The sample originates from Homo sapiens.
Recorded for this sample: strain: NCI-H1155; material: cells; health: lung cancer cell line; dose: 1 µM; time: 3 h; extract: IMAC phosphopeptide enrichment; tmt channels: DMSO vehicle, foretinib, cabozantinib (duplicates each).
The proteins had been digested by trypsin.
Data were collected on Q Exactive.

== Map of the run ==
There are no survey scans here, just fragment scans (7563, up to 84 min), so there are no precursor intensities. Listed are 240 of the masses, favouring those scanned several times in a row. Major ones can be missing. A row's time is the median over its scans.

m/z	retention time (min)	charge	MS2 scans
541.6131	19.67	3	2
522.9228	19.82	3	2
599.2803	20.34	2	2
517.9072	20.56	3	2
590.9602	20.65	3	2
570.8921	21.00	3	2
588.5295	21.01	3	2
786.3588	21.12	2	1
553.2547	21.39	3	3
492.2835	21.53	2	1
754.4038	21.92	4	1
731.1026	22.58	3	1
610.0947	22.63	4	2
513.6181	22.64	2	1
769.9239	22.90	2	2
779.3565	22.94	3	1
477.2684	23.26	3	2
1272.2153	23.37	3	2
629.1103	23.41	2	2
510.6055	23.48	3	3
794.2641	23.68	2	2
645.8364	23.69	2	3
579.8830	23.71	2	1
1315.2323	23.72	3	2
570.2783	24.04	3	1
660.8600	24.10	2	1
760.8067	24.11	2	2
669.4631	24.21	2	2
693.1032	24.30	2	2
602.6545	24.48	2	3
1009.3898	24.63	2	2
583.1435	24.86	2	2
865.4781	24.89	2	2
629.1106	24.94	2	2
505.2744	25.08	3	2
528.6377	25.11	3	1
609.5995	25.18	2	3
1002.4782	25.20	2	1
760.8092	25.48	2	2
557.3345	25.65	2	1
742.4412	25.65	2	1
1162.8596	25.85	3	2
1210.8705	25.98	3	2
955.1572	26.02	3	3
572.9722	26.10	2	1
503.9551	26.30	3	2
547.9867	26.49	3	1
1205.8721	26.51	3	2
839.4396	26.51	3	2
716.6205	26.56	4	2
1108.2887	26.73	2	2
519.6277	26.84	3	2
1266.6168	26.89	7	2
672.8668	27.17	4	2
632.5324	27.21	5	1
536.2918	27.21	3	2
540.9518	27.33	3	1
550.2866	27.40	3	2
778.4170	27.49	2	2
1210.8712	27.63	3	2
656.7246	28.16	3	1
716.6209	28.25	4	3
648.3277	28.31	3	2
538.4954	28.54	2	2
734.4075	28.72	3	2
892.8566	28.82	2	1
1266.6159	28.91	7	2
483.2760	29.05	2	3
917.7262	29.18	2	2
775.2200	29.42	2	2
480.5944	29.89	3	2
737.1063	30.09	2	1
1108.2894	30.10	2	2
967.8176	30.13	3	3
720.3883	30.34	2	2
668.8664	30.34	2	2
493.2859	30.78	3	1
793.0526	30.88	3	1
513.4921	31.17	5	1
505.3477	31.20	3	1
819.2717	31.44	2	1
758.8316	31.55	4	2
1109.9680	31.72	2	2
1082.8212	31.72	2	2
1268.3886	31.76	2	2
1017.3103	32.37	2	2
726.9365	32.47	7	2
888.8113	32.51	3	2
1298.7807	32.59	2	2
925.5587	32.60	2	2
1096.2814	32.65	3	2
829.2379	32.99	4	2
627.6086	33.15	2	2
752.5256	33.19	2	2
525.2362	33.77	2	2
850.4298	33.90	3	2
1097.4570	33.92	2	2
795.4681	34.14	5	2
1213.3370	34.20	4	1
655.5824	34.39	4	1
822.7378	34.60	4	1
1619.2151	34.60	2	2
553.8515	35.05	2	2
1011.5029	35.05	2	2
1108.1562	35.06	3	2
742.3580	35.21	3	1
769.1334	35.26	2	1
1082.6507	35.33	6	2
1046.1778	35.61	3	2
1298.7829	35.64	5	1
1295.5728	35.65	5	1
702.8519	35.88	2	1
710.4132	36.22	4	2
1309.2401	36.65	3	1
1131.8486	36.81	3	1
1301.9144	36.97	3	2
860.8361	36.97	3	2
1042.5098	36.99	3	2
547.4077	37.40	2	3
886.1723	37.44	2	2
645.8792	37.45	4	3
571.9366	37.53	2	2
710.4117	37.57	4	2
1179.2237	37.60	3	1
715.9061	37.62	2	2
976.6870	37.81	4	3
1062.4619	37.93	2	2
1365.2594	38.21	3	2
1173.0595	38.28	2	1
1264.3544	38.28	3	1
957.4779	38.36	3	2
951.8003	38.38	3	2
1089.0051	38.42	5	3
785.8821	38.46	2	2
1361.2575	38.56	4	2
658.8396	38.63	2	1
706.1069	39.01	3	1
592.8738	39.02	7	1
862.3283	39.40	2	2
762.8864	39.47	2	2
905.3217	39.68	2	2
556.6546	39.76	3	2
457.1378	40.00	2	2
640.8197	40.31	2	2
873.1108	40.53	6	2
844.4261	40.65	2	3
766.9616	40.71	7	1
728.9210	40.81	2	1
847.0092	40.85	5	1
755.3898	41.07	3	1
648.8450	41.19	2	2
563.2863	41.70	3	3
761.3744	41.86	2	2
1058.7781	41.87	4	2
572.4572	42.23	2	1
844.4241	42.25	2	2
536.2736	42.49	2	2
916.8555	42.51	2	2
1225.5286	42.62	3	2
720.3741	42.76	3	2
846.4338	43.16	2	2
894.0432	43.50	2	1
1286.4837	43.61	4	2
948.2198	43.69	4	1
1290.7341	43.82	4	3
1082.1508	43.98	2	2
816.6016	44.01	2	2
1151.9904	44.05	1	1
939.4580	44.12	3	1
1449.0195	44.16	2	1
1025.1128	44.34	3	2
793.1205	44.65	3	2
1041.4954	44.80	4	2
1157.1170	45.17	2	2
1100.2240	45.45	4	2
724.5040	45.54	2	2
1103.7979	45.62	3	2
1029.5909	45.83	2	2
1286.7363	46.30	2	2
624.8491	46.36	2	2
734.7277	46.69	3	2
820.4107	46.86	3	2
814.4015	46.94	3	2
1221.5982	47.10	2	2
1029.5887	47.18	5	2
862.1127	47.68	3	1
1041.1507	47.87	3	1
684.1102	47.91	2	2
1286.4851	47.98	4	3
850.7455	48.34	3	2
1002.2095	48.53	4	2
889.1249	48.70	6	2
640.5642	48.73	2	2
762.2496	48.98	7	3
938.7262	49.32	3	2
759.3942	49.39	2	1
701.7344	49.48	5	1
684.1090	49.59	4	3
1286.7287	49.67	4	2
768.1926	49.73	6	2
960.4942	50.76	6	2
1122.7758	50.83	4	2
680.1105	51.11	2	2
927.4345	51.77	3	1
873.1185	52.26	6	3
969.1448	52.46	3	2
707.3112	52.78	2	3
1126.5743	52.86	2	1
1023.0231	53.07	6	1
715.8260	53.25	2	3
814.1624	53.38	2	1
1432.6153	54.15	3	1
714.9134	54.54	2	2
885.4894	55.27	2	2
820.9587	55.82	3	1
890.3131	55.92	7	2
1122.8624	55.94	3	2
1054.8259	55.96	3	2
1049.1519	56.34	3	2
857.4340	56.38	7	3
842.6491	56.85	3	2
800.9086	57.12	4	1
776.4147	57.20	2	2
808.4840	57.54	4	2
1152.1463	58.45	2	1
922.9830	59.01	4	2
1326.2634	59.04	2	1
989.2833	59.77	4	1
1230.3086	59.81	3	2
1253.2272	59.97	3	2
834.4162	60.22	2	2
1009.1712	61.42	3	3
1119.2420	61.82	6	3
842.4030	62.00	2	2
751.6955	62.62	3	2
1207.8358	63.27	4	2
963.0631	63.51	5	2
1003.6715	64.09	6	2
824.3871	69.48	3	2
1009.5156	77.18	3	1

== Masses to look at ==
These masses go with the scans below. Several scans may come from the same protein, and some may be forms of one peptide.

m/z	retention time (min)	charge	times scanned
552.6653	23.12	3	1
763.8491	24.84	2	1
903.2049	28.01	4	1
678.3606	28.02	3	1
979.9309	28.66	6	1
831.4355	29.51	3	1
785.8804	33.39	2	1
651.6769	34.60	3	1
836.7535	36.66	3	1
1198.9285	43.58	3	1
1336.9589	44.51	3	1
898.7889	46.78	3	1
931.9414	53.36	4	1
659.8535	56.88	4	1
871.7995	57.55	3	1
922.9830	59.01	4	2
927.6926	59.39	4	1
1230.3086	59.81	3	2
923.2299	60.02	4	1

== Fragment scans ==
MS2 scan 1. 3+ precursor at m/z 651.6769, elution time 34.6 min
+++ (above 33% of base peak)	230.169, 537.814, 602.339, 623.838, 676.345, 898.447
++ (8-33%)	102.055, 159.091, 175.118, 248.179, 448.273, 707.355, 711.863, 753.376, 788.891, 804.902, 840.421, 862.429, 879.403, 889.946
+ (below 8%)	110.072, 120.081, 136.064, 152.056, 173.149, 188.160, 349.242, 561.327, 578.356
Match: [TMT6plex]-FASGDGDK[TMT6plex]DAWAVR 99%
From: Aspartate aminotransferase, mitochondrial (GOT2, P00505)
Peak labels:
y9^2: 623.838
b9^2: 676.345
y5: 602.339
y7^2: 537.814
cleaved tag: 230.169
b12^2: 840.421
y1: 175.118
b5: 707.355
b10^2: 711.863
y13^2: 788.891
b11^2: 804.902
b7: 879.403
y12^2: 753.376
imm W: 159.091
b2: 448.273
a1: 349.242
imm F: 120.081

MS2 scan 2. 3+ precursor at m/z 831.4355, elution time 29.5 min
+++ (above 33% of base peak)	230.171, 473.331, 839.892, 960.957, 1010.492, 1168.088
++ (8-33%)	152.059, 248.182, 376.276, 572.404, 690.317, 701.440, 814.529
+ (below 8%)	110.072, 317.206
Match: [TMT6plex]-SEEDEEK[TMT6plex]EEDIEVPK[TMT6plex] 99%
From: Endoribonuclease Dicer (DICER1, Q9UPY3)
Peak labels:
b10^2: 839.892
y2: 473.331
b12^2: 960.957
cleaved tag: 230.171
b13^2: 1010.492
y5: 814.529
b4: 690.317
y1: 376.276
y3: 572.404
y4: 701.440
b1: 317.206

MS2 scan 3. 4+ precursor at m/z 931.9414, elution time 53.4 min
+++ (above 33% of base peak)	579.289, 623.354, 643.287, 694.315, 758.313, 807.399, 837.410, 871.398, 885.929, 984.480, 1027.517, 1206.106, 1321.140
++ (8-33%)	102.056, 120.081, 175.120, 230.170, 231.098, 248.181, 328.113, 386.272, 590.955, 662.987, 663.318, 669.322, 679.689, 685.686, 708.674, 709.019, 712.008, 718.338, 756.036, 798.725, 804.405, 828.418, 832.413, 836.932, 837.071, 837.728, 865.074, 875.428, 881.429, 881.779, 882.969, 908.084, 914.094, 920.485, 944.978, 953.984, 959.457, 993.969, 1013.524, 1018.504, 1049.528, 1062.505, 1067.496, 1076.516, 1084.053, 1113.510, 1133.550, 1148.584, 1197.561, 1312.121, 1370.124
Match: [TMT6plex]-RPSQGPPARS[Phospho]PSQDFSFIEDTEILDSAM[Oxidation]YR selected as M+2 80%; [TMT6plex]-RPS[Phospho]QGPPARSPSQDFSFIEDTEILDSAM[Oxidation]YR selected as M+2 15%
The doubt is over which residue is modified.
From: 182 kDa tankyrase-1-binding protein (TNKS1BP1, Q9C0C2)
Peak labels for the first candidate:
y7: 871.398
y6: 758.313
b10-H3PO4^2: 623.354
y7-CH4SO: 807.399
b17-H3PO4^2: 1027.517
y6-CH4SO: 694.315
y5: 643.287
b22-H3PO4^2: 1321.140
b20^3+i: 837.410
b14^2: 885.929
y8: 984.480
y5-CH4SO: 579.289
b20-H3PO4^2: 1206.106
y8-CH4SO: 920.485
b16-H2O^2: 993.969
imm F: 120.081
b17^2: 1076.516
b19-H3PO4^2: 1148.584
b16-H3PO4^2: 953.984
b22^2: 1370.124
b17-H2O^2: 1067.496
b14-H3PO4^2: 836.932
b18-H3PO4^2: 1084.053
b19^2: 1197.561
b20^3: 837.071
b19^3: 798.725
y9-CH4SO: 1049.528
b14^3: 590.955
y9: 1113.510
b13^2: 828.418
b1: 386.272
imm E: 102.056
cleaved tag: 230.170
y1: 175.120
b15^2: 959.457
int TE: 231.098

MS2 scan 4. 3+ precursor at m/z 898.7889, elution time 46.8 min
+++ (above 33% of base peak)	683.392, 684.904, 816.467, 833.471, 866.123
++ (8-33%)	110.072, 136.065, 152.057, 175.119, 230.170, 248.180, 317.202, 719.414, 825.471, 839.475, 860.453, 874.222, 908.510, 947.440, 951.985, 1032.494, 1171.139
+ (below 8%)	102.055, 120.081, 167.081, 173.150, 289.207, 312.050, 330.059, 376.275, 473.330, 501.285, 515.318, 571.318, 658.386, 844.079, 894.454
Match: [TMT6plex]-SPSLS[Phospho]PS[Phospho]PPSPLEK[TMT6plex]TPLGER 45%; [TMT6plex]-SPSLS[Phospho]PSPPS[Phospho]PLEK[TMT6plex]TPLGER 40%
The doubt is over which residue is modified.
From: Microtubule-associated protein 1B (MAP1B, P46821)
Peak labels for the first candidate:
y10^2: 684.904
y13-H2O^2: 816.467
p-H3PO4^3: 866.123
b5-H3PO4: 683.392
y11-H2O^2: 719.414
y15-H3PO4^2: 908.510
cleaved tag: 230.170
b1: 317.202
y1: 175.119
y16-NH3^2: 1032.494
y13^2: 825.471
b7-H3PO4: 947.440
y5: 571.318
y7^2: 515.318
b3: 501.285
a1: 289.207
imm E: 102.055

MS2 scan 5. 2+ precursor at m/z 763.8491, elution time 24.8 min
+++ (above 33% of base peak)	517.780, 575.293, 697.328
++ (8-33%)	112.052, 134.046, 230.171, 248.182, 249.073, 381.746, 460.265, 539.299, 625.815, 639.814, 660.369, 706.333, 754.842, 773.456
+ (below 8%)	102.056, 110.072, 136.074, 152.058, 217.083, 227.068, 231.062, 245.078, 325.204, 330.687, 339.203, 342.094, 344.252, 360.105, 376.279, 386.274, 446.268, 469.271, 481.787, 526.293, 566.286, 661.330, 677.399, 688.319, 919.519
Match: [TMT6plex]-RYQIEDDEDD 99%
From: Protein timeless homolog (TIMELESS, Q9UNS1)
Peak labels:
b7^2: 575.293
b6^2: 517.780
b9^2: 697.328
b8^2: 639.814
p-H2O^2: 754.842
b5^2: 460.265
cleaved tag: 230.171
b3-NH3: 660.369
b4-NH3: 773.456
y1: 134.046
y2: 249.073
b7-H2O^2: 566.286
y2-H2O: 231.062
int ED: 245.078
b3: 677.399
y3-H2O: 360.105
imm E: 102.056
b1: 386.274
b9-H2O^2: 688.319
b5: 919.519
int ED-H2O: 227.068
imm Y: 136.074
int ED-CO: 217.083

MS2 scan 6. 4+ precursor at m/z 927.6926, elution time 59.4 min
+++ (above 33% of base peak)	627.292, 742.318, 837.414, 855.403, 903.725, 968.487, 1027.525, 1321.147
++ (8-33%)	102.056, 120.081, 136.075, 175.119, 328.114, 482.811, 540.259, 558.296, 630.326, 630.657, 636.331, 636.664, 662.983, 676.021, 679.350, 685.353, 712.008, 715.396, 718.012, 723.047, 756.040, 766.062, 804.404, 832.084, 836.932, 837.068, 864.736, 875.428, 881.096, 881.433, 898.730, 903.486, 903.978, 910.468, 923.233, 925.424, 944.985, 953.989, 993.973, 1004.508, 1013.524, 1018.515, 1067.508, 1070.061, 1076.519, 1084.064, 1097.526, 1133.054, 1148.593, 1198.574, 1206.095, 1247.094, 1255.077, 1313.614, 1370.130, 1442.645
Match: [TMT6plex]-RPSQGPPARS[Phospho]PSQDFSFIEDTEILDSAMYR selected as M+1 55%; [TMT6plex]-RPSQGPPARSPS[Phospho]QDFSFIEDTEILDSAMYR selected as M+1 25%; [TMT6plex]-RPS[Phospho]QGPPARSPSQDFSFIEDTEILDSAMYR selected as M+1 15%
The doubt is over which residue is modified.
From: 182 kDa tankyrase-1-binding protein (TNKS1BP1, Q9C0C2)
Peak labels for the first candidate:
y7: 855.403
y6: 742.318
y5: 627.292
y8: 968.487
b17-H3PO4^2: 1027.525
b22-H3PO4^2: 1321.147
b20-H3PO4^2: 1206.095
imm F: 120.081
y9: 1097.526
b18-H3PO4^2: 1084.064
y11: 1313.614
y12: 1442.645
b16-H3PO4^2: 953.989
y10: 1198.574
b14-H3PO4^2: 836.932
b19-H3PO4^2: 1148.593
b12-H3PO4^2: 715.396
b17^2: 1076.519
b16-H2O^2: 993.973
b18^2: 1133.054
y1: 175.119
b22^2: 1370.130
imm Y: 136.075
b17^3: 718.012
b17-H2O^2: 1067.508
b20^2: 1255.077
b20^3: 837.068
b15-H3PO4^2: 910.468
imm E: 102.056
y4: 540.259

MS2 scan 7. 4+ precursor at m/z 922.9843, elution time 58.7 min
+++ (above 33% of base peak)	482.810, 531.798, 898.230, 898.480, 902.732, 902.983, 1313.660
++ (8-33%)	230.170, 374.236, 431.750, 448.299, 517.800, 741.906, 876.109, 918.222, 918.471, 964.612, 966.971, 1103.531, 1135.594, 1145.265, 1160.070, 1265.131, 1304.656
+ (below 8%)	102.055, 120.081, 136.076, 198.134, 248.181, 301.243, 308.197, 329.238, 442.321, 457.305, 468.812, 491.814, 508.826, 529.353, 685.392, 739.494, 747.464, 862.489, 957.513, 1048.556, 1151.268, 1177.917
Match: [TMT6plex]-VLSPLRS[Phospho]PPLIGSESAYESFLSADDK[TMT6plex]ASGR selected as M+1 99%
From: Microtubule-associated protein 1B (MAP1B, P46821)
Peak labels:
p-H3PO4^4: 898.230
p-H3PO4^4+i: 898.480
y23^2: 1313.660
b7-H3PO4^2: 482.810
b7^2: 531.798
y5^2: 374.236
y19^2: 1103.531
y6^2: 431.750
b7-H3PO4: 964.612
p-NH3^4: 918.471
p-H2O^4: 918.222
y20^2: 1160.070
y23-H2O^2: 1304.656
y23^3: 876.109
b6^2: 448.299
cleaved tag: 230.170
y9: 1135.594
y22^2: 1265.131
y16^2: 966.971
y5: 747.464
b10^2: 685.392
b3: 529.353
b1: 329.238
b16^2: 957.513
imm F: 120.081
b5: 739.494
imm Y: 136.076
y6: 862.489
b2: 442.321
y8: 1048.556
int PPL: 308.197
a1: 301.243
imm E: 102.055

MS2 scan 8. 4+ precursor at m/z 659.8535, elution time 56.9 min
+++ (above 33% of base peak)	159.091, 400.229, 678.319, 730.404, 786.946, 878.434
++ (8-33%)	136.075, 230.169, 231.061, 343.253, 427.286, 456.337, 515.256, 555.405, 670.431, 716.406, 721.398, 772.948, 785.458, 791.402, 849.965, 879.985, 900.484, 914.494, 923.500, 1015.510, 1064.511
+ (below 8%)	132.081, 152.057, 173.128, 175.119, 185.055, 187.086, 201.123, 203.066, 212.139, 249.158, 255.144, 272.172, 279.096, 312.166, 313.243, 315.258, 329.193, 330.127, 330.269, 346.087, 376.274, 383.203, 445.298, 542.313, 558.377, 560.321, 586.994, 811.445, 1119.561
Match: [TMT6plex]-IIVDDDDSK[TMT6plex]IWSLYDAGPR 99%
From: Maspardin (SPG21, Q9NZD8)
Peak labels:
b9^2: 730.404
b10^2: 786.946
y4: 400.229
y8: 878.434
y6: 678.319
imm W: 159.091
y5: 515.256
b12-H2O^2: 914.494
b2: 456.337
cleaved tag: 230.169
b3: 555.405
y9: 1064.511
b4: 670.431
b9-H2O^2: 721.398
y7: 791.402
imm Y: 136.075
b1: 343.253
b5: 785.458
b12^2: 923.500
b11^2: 879.985
int SK[TMT6plex]-H2O: 427.286
int DD: 231.061
b7: 1015.510
b6: 900.484
y2-NH3: 255.144
y3: 329.193
y12^2: 811.445
y3-NH3: 312.166
int DSK[TMT6plex]-H2O: 542.313
int SL-CO: 173.128
int SK[TMT6plex]: 445.298
a1: 315.258
int DDD: 346.087
y2: 272.172
int DSK[TMT6plex]: 560.321
y1: 175.119
int SK[TMT6plex]I: 558.377
y4-NH3: 383.203
int DS: 203.066
int DS-H2O: 185.055
int YD: 279.096
int SL: 201.123
int VDD: 330.127

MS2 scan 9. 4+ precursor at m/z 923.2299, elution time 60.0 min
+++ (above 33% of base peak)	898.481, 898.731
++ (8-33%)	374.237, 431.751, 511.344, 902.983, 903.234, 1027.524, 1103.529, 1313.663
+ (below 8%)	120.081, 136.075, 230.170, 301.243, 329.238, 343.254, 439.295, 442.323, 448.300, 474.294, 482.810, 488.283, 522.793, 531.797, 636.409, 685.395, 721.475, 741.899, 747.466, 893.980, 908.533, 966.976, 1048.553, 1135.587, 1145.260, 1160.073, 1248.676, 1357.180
Match: [TMT6plex]-VLS[Phospho]PLRSPPLIGSESAYESFLSADDK[TMT6plex]ASGR selected as M+2 99%
From: Microtubule-associated protein 1B (MAP1B, P46821)
Peak labels:
b3-H3PO4: 511.344
y5^2: 374.237
y23^2: 1313.663
y6^2: 431.751
y19^2: 1103.529
y24^2: 1357.180
cleaved tag: 230.170
b7-H3PO4^2: 482.810
b6^2: 488.283
y12^2: 741.899
b6-H3PO4^2: 439.295
y16^2: 966.976
b2: 442.323
b1: 329.238
y9: 1135.587
b16-H3PO4^2: 908.533
y20^2: 1160.073
b10^2: 685.395
b7^2: 531.797
b7-H2O^2: 522.793
y5: 747.466
imm F: 120.081
imm Y: 136.075
a1: 301.243
b10-H3PO4^2: 636.409
y8: 1048.553
y10: 1248.676
b5-H3PO4: 721.475

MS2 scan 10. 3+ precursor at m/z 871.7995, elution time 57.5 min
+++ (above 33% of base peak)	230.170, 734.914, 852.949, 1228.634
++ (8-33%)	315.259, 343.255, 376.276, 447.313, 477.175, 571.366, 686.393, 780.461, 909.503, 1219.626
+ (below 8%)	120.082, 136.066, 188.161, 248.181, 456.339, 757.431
Match: [TMT6plex]-LLDDAMAADK[TMT6plex]SDEWFAK[TMT6plex] 99%
From: Glyoxalase domain-containing protein 4 (GLOD4, Q9HC38)
Peak labels:
y8^2: 734.914
b12^2: 852.949
cleaved tag: 230.170
b4: 686.393
b3: 571.366
y5: 909.503
y1: 376.276
b1: 343.255
y2: 447.313
y4: 780.461
a1: 315.259
b2: 456.339
b5: 757.431
imm F: 120.082

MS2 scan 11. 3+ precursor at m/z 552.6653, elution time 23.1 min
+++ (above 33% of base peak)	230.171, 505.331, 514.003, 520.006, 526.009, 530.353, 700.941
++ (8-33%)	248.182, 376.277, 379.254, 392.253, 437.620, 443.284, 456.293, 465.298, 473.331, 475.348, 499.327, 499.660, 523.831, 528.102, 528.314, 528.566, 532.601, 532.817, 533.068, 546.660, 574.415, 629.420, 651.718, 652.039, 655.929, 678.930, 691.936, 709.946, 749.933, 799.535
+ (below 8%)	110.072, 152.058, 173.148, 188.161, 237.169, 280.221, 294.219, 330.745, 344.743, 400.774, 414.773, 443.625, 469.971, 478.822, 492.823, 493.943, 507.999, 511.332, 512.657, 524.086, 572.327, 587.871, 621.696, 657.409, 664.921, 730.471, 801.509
Match: [TMT6plex]-K[TMT6plex]TS[Phospho]ATVGPK[TMT6plex] 95%
From: Histone H2AX (H2AX, P16104)
Peak labels:
p-H3PO4^3: 520.006
cleaved tag: 230.171
y3: 530.353
y1: 376.277
b3-H3PO4^2: 379.254
y2: 473.331
y6-H2O^2: 392.253
b5-H3PO4^2: 465.298
y4: 629.420
p-H2O^3: 546.660
b4-H3PO4^2: 414.773
y5: 730.471
y6: 801.509
b2^2: 344.743
y2^2: 237.169
b1^2: 294.219

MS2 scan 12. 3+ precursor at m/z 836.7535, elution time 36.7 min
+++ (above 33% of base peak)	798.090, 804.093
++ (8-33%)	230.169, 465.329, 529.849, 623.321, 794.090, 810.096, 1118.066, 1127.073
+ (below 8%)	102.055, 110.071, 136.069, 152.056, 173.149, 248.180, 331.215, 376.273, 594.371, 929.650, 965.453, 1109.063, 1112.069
Match: [TMT6plex]-TYEWS[Phospho]SEEEEPVK[TMT6plex]K[TMT6plex] 55%; [TMT6plex]-TYEWSS[Phospho]EEEEPVK[TMT6plex]K[TMT6plex] 40%
The doubt is over which residue is modified.
From: Atlastin-1 (ATL1, Q8WXF7)
Peak labels for the first candidate:
p-H3PO4^3: 804.093
y4^2: 465.329
cleaved tag: 230.169
b3: 623.321
y5^2: 529.849
y4: 929.650
y1: 376.273
y6^2: 594.371
b1: 331.215
b6-H3PO4: 965.453
imm E: 102.055

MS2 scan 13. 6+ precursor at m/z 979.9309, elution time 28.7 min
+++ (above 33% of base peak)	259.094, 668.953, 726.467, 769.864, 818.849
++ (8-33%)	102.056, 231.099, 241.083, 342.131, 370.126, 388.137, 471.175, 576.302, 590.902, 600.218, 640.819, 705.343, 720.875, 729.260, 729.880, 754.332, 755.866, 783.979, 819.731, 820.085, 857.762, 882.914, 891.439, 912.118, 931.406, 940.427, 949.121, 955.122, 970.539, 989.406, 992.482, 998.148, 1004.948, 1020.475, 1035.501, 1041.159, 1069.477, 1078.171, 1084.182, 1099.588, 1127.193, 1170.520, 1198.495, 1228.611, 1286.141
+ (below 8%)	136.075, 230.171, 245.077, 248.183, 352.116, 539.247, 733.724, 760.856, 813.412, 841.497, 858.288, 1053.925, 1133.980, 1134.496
Match: [TMT6plex]-S[Phospho]AAGS[Phospho]EK[TMT6plex]EEEPEDEEEEEEEEEYDEEEEEEDDDRPPK[TMT6plex]K[TMT6plex]PR selected as M+2 99%
From: Transcription elongation factor SPT5 (SUPT5H, O00267)
Peak labels:
b10-H3PO4^2: 769.864
b10^2: 818.849
y7^2: 668.953
y8^2: 726.467
int EE: 259.094
int EE-H2O: 241.083
y18^3: 912.118
b9-H3PO4^2: 705.343
y17^3: 857.762
y9^2: 783.979
imm E: 102.056
b14-H3PO4^2: 1004.948
y20^3: 998.148
b12-H3PO4^2: 882.914
y21^3: 1041.159
y19^3: 955.122
y17^2: 1286.141
y6^2: 590.902
b9^2: 754.332
int EEE-H2O: 370.126
b13-H3PO4^2: 940.427
y22^3: 1084.182
int PED: 342.131
b8-H3PO4^2: 640.819
y16^2: 1228.611
int EEE: 388.137
y14^2: 1099.588
int EPED: 471.175
int PEDEE: 600.218
b15-H3PO4^2: 1069.477
b17-H3PO4^2: 1198.495
b7-H3PO4^2: 576.302
y12^2: 970.539
int PEDEEE: 729.260
int EE-CO: 231.099
b13^2: 989.406
y23^3: 1127.193
cleaved tag: 230.171
imm Y: 136.075
b14^2: 1053.925
y10^2: 841.497
b3: 539.247
b16-H3PO4^2: 1133.980
int ED: 245.077

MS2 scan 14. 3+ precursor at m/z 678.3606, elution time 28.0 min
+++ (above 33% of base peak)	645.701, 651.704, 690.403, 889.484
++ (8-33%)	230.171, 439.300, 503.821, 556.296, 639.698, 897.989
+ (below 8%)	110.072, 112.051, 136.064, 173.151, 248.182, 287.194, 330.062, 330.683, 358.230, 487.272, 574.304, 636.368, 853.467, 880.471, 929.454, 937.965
Match: [TMT6plex]-GAES[Phospho]PFEEK[TMT6plex]SGK[TMT6plex] 99%
From: Microtubule-associated protein 1B (MAP1B, P46821)
Peak labels:
p-H3PO4^3: 645.701
y8^2: 690.403
b4-H3PO4: 556.296
cleaved tag: 230.171
y5^2: 503.821
y4^2: 439.300
b3: 487.272
b7-H3PO4: 929.454
b2: 358.230
b1: 287.194

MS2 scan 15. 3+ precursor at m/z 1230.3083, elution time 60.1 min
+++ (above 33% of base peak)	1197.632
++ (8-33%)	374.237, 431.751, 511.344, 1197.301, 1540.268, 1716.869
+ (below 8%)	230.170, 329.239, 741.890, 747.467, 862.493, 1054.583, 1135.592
Match: [TMT6plex]-VLS[Phospho]PLRSPPLIGSESAYESFLSADDK[TMT6plex]ASGR selected as M+1 45%; [TMT6plex]-VLSPLRS[Phospho]PPLIGSESAYESFLSADDK[TMT6plex]ASGR selected as M+1 10%; something else 45%
The doubt is over which residue is modified.
From: Microtubule-associated protein 1B (MAP1B, P46821), if the peptide is right
Peak labels for the first candidate:
y5^2: 374.237
y6^2: 431.751
b3-H3PO4: 511.344
y5: 747.467
y6: 862.493
b18-H3PO4^2: 1054.583
y9: 1135.592
cleaved tag: 230.170
y12^2: 741.890
b1: 329.239

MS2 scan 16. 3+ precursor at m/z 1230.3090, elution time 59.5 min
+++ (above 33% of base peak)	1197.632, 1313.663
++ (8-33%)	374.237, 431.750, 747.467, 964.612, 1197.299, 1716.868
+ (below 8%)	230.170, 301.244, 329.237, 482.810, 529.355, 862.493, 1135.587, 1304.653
Match: [TMT6plex]-VLSPLRS[Phospho]PPLIGSESAYESFLSADDK[TMT6plex]ASGR selected as M+1 55%; something else 45%
From: Microtubule-associated protein 1B (MAP1B, P46821), if the peptide is right
Peak labels:
y23^2: 1313.663
b7-H3PO4: 964.612
y5^2: 374.237
y6^2: 431.750
y5: 747.467
y6: 862.493
y23-H2O^2: 1304.653
b7-H3PO4^2: 482.810
y9: 1135.587
cleaved tag: 230.170
b3: 529.355
b1: 329.237
a1: 301.244

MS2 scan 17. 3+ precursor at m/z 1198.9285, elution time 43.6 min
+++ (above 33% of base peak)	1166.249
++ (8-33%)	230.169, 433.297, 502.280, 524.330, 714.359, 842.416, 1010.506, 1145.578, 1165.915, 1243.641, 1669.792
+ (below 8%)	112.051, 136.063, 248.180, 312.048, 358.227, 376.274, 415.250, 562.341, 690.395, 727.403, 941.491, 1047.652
Match: [TMT6plex]-QGSPDQVS[Phospho]PVSEMTSTSLYQDK[TMT6plex]QEGK[TMT6plex] selected as M+1 98%
From: Microtubule-associated protein 1B (MAP1B, P46821)
Peak labels:
y5^2: 524.330
y18^2: 1243.641
b8-H3PO4: 1010.506
b5: 714.359
b3: 502.280
cleaved tag: 230.169
y16^2: 1145.578
b6: 842.416
y2: 433.297
b7: 941.491
y5: 1047.652
b1: 358.227
y8^2: 727.403
b2: 415.250
y4: 690.395
y3: 562.341
y1: 376.274

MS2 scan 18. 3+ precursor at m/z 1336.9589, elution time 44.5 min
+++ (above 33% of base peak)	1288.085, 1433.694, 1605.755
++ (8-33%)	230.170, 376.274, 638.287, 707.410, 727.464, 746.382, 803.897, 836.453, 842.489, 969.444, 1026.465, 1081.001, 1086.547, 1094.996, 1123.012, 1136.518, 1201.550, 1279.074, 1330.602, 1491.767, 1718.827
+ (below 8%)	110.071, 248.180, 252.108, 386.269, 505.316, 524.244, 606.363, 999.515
Match: [TMT6plex]-RLLDDISNGYDDSEDGGHTLGDPSYSYETTEK[TMT6plex] selected as M+1 99%
From: Microtubule-associated protein 1B (MAP1B, P46821)
Peak labels:
y10: 1433.694
b22^2: 1288.085
y12: 1605.755
b5: 842.489
b22-H2O^2: 1279.074
b4: 727.464
b15^2: 969.444
b18^2: 1094.996
y1: 376.274
y20^2: 1201.550
y4: 707.410
y7: 1086.547
b19-H2O^2: 1136.518
b11: 1491.767
b17^2: 1026.465
cleaved tag: 230.170
b12^2: 803.897
y13: 1718.827
y5: 836.453
b11^2: 746.382
y3: 606.363
y6: 999.515
y2: 505.316
imm H: 110.071
b1: 386.269
int GGH: 252.108

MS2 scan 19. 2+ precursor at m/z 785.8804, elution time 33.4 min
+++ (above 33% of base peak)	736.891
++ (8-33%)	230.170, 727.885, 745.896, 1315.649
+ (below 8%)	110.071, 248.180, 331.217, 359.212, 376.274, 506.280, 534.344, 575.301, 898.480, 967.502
Match: [TMT6plex]-EFS[Phospho]GGSYSAK[TMT6plex] 98%
From: Serine/threonine-protein kinase MRCK alpha (CDC42BPA, Q5VT25)
Peak labels:
p-H3PO4^2: 736.891
cleaved tag: 230.170
b1: 359.212
y7: 898.480
b3-H3PO4: 575.301
y1: 376.274
y8-H3PO4: 967.502
b2: 506.280
y3: 534.344
a1: 331.217

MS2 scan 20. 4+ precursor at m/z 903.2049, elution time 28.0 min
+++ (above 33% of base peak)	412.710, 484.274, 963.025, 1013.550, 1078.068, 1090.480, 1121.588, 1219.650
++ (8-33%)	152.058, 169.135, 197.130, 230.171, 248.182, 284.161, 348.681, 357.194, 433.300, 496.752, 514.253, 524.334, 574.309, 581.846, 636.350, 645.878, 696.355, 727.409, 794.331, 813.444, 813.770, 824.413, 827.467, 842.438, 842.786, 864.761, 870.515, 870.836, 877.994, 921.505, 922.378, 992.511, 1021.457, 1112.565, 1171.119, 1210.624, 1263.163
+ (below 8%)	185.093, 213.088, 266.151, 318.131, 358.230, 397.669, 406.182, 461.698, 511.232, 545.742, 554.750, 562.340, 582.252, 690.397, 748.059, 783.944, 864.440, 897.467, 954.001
Match: [TMT6plex]-QGS[Phospho]PDQVSPVSEM[Oxidation]TSTSLYQDK[TMT6plex]QEGK[TMT6plex] 99%
From: Microtubule-associated protein 1B (MAP1B, P46821)
Peak labels:
y13-H2O^2: 963.025
b3-H3PO4: 484.274
b8-H2O: 1090.480
y11^2: 877.994
y8^2: 727.409
y12^2: 921.505
y10^2: 827.467
y5^2: 524.334
b5: 794.331
cleaved tag: 230.171
b7: 1021.457
b6-H3PO4: 824.413
y7^2: 645.878
int VSP: 284.161
y2: 433.300
b5-H3PO4: 696.355
y6^2: 581.846
y9^2: 783.944
y4: 690.397
y3: 562.340
b3: 582.252
b1: 358.230
int VSP-H2O: 266.151

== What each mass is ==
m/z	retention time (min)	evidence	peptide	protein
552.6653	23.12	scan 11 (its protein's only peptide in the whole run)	[TMT6plex]-K[TMT6plex]TS[Phospho]ATVGPK[TMT6plex]	H2AX (rests on one peptide)
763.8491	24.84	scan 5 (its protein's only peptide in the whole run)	[TMT6plex]-RYQIEDDEDD	TIMELESS (rests on one peptide)
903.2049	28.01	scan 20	[TMT6plex]-QGS[Phospho]PDQVSPVSEM[Oxidation]TSTSLYQDK[TMT6plex]QEGK[TMT6plex]	MAP1B
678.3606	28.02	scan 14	[TMT6plex]-GAES[Phospho]PFEEK[TMT6plex]SGK[TMT6plex]	MAP1B
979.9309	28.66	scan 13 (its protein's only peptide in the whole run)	[TMT6plex]-S[Phospho]AAGS[Phospho]EK[TMT6plex]EEEPEDEEEEEEEEEYDEEEEEEDDDRPPK[TMT6plex]K[TMT6plex]PR selected as M+2	SUPT5H (rests on one peptide)
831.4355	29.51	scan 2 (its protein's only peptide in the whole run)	[TMT6plex]-SEEDEEK[TMT6plex]EEDIEVPK[TMT6plex]	DICER1 (rests on one peptide)
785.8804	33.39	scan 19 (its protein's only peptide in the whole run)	[TMT6plex]-EFS[Phospho]GGSYSAK[TMT6plex]	CDC42BPA (rests on one peptide)
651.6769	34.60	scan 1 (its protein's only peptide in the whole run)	[TMT6plex]-FASGDGDK[TMT6plex]DAWAVR	GOT2 (rests on one peptide)
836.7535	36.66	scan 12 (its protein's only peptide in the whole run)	[TMT6plex]-TYEWS[Phospho]SEEEEPVK[TMT6plex]K[TMT6plex] (site uncertain)	ATL1 (rests on one peptide)
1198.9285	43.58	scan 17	[TMT6plex]-QGSPDQVS[Phospho]PVSEMTSTSLYQDK[TMT6plex]QEGK[TMT6plex] selected as M+1	MAP1B
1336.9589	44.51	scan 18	[TMT6plex]-RLLDDISNGYDDSEDGGHTLGDPSYSYETTEK[TMT6plex] selected as M+1	MAP1B
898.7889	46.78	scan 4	[TMT6plex]-SPSLS[Phospho]PS[Phospho]PPSPLEK[TMT6plex]TPLGER (site uncertain)	MAP1B
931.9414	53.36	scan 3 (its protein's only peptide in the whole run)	[TMT6plex]-RPSQGPPARS[Phospho]PSQDFSFIEDTEILDSAM[Oxidation]YR selected as M+2 (site uncertain)	TNKS1BP1 (rests on one peptide)
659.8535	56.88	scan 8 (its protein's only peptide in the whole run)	[TMT6plex]-IIVDDDDSK[TMT6plex]IWSLYDAGPR	SPG21 (rests on one peptide)
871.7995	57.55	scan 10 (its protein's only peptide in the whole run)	[TMT6plex]-LLDDAMAADK[TMT6plex]SDEWFAK[TMT6plex]	GLOD4 (rests on one peptide)
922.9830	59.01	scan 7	[TMT6plex]-VLSPLRS[Phospho]PPLIGSESAYESFLSADDK[TMT6plex]ASGR selected as M+1	MAP1B
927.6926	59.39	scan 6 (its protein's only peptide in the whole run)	[TMT6plex]-RPSQGPPARS[Phospho]PSQDFSFIEDTEILDSAMYR selected as M+1 (site uncertain)	TNKS1BP1 (rests on one peptide)
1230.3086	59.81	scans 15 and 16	[TMT6plex]-VLSPLRS[Phospho]PPLIGSESAYESFLSADDK[TMT6plex]ASGR selected as M+1 (uncertain)	MAP1B, if the peptide is right
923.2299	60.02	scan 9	[TMT6plex]-VLS[Phospho]PLRSPPLIGSESAYESFLSADDK[TMT6plex]ASGR selected as M+2	MAP1B

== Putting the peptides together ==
- Scans 4, 7, 9, 14, 17, 18 and 20: 5 peptides of Microtubule-associated protein 1B (MAP1B, P46821). These scans cover residues 1256-1275, 1394-1461 and 1982-2013 of its 2468 residues. Scans 15 and 16 may belong here too.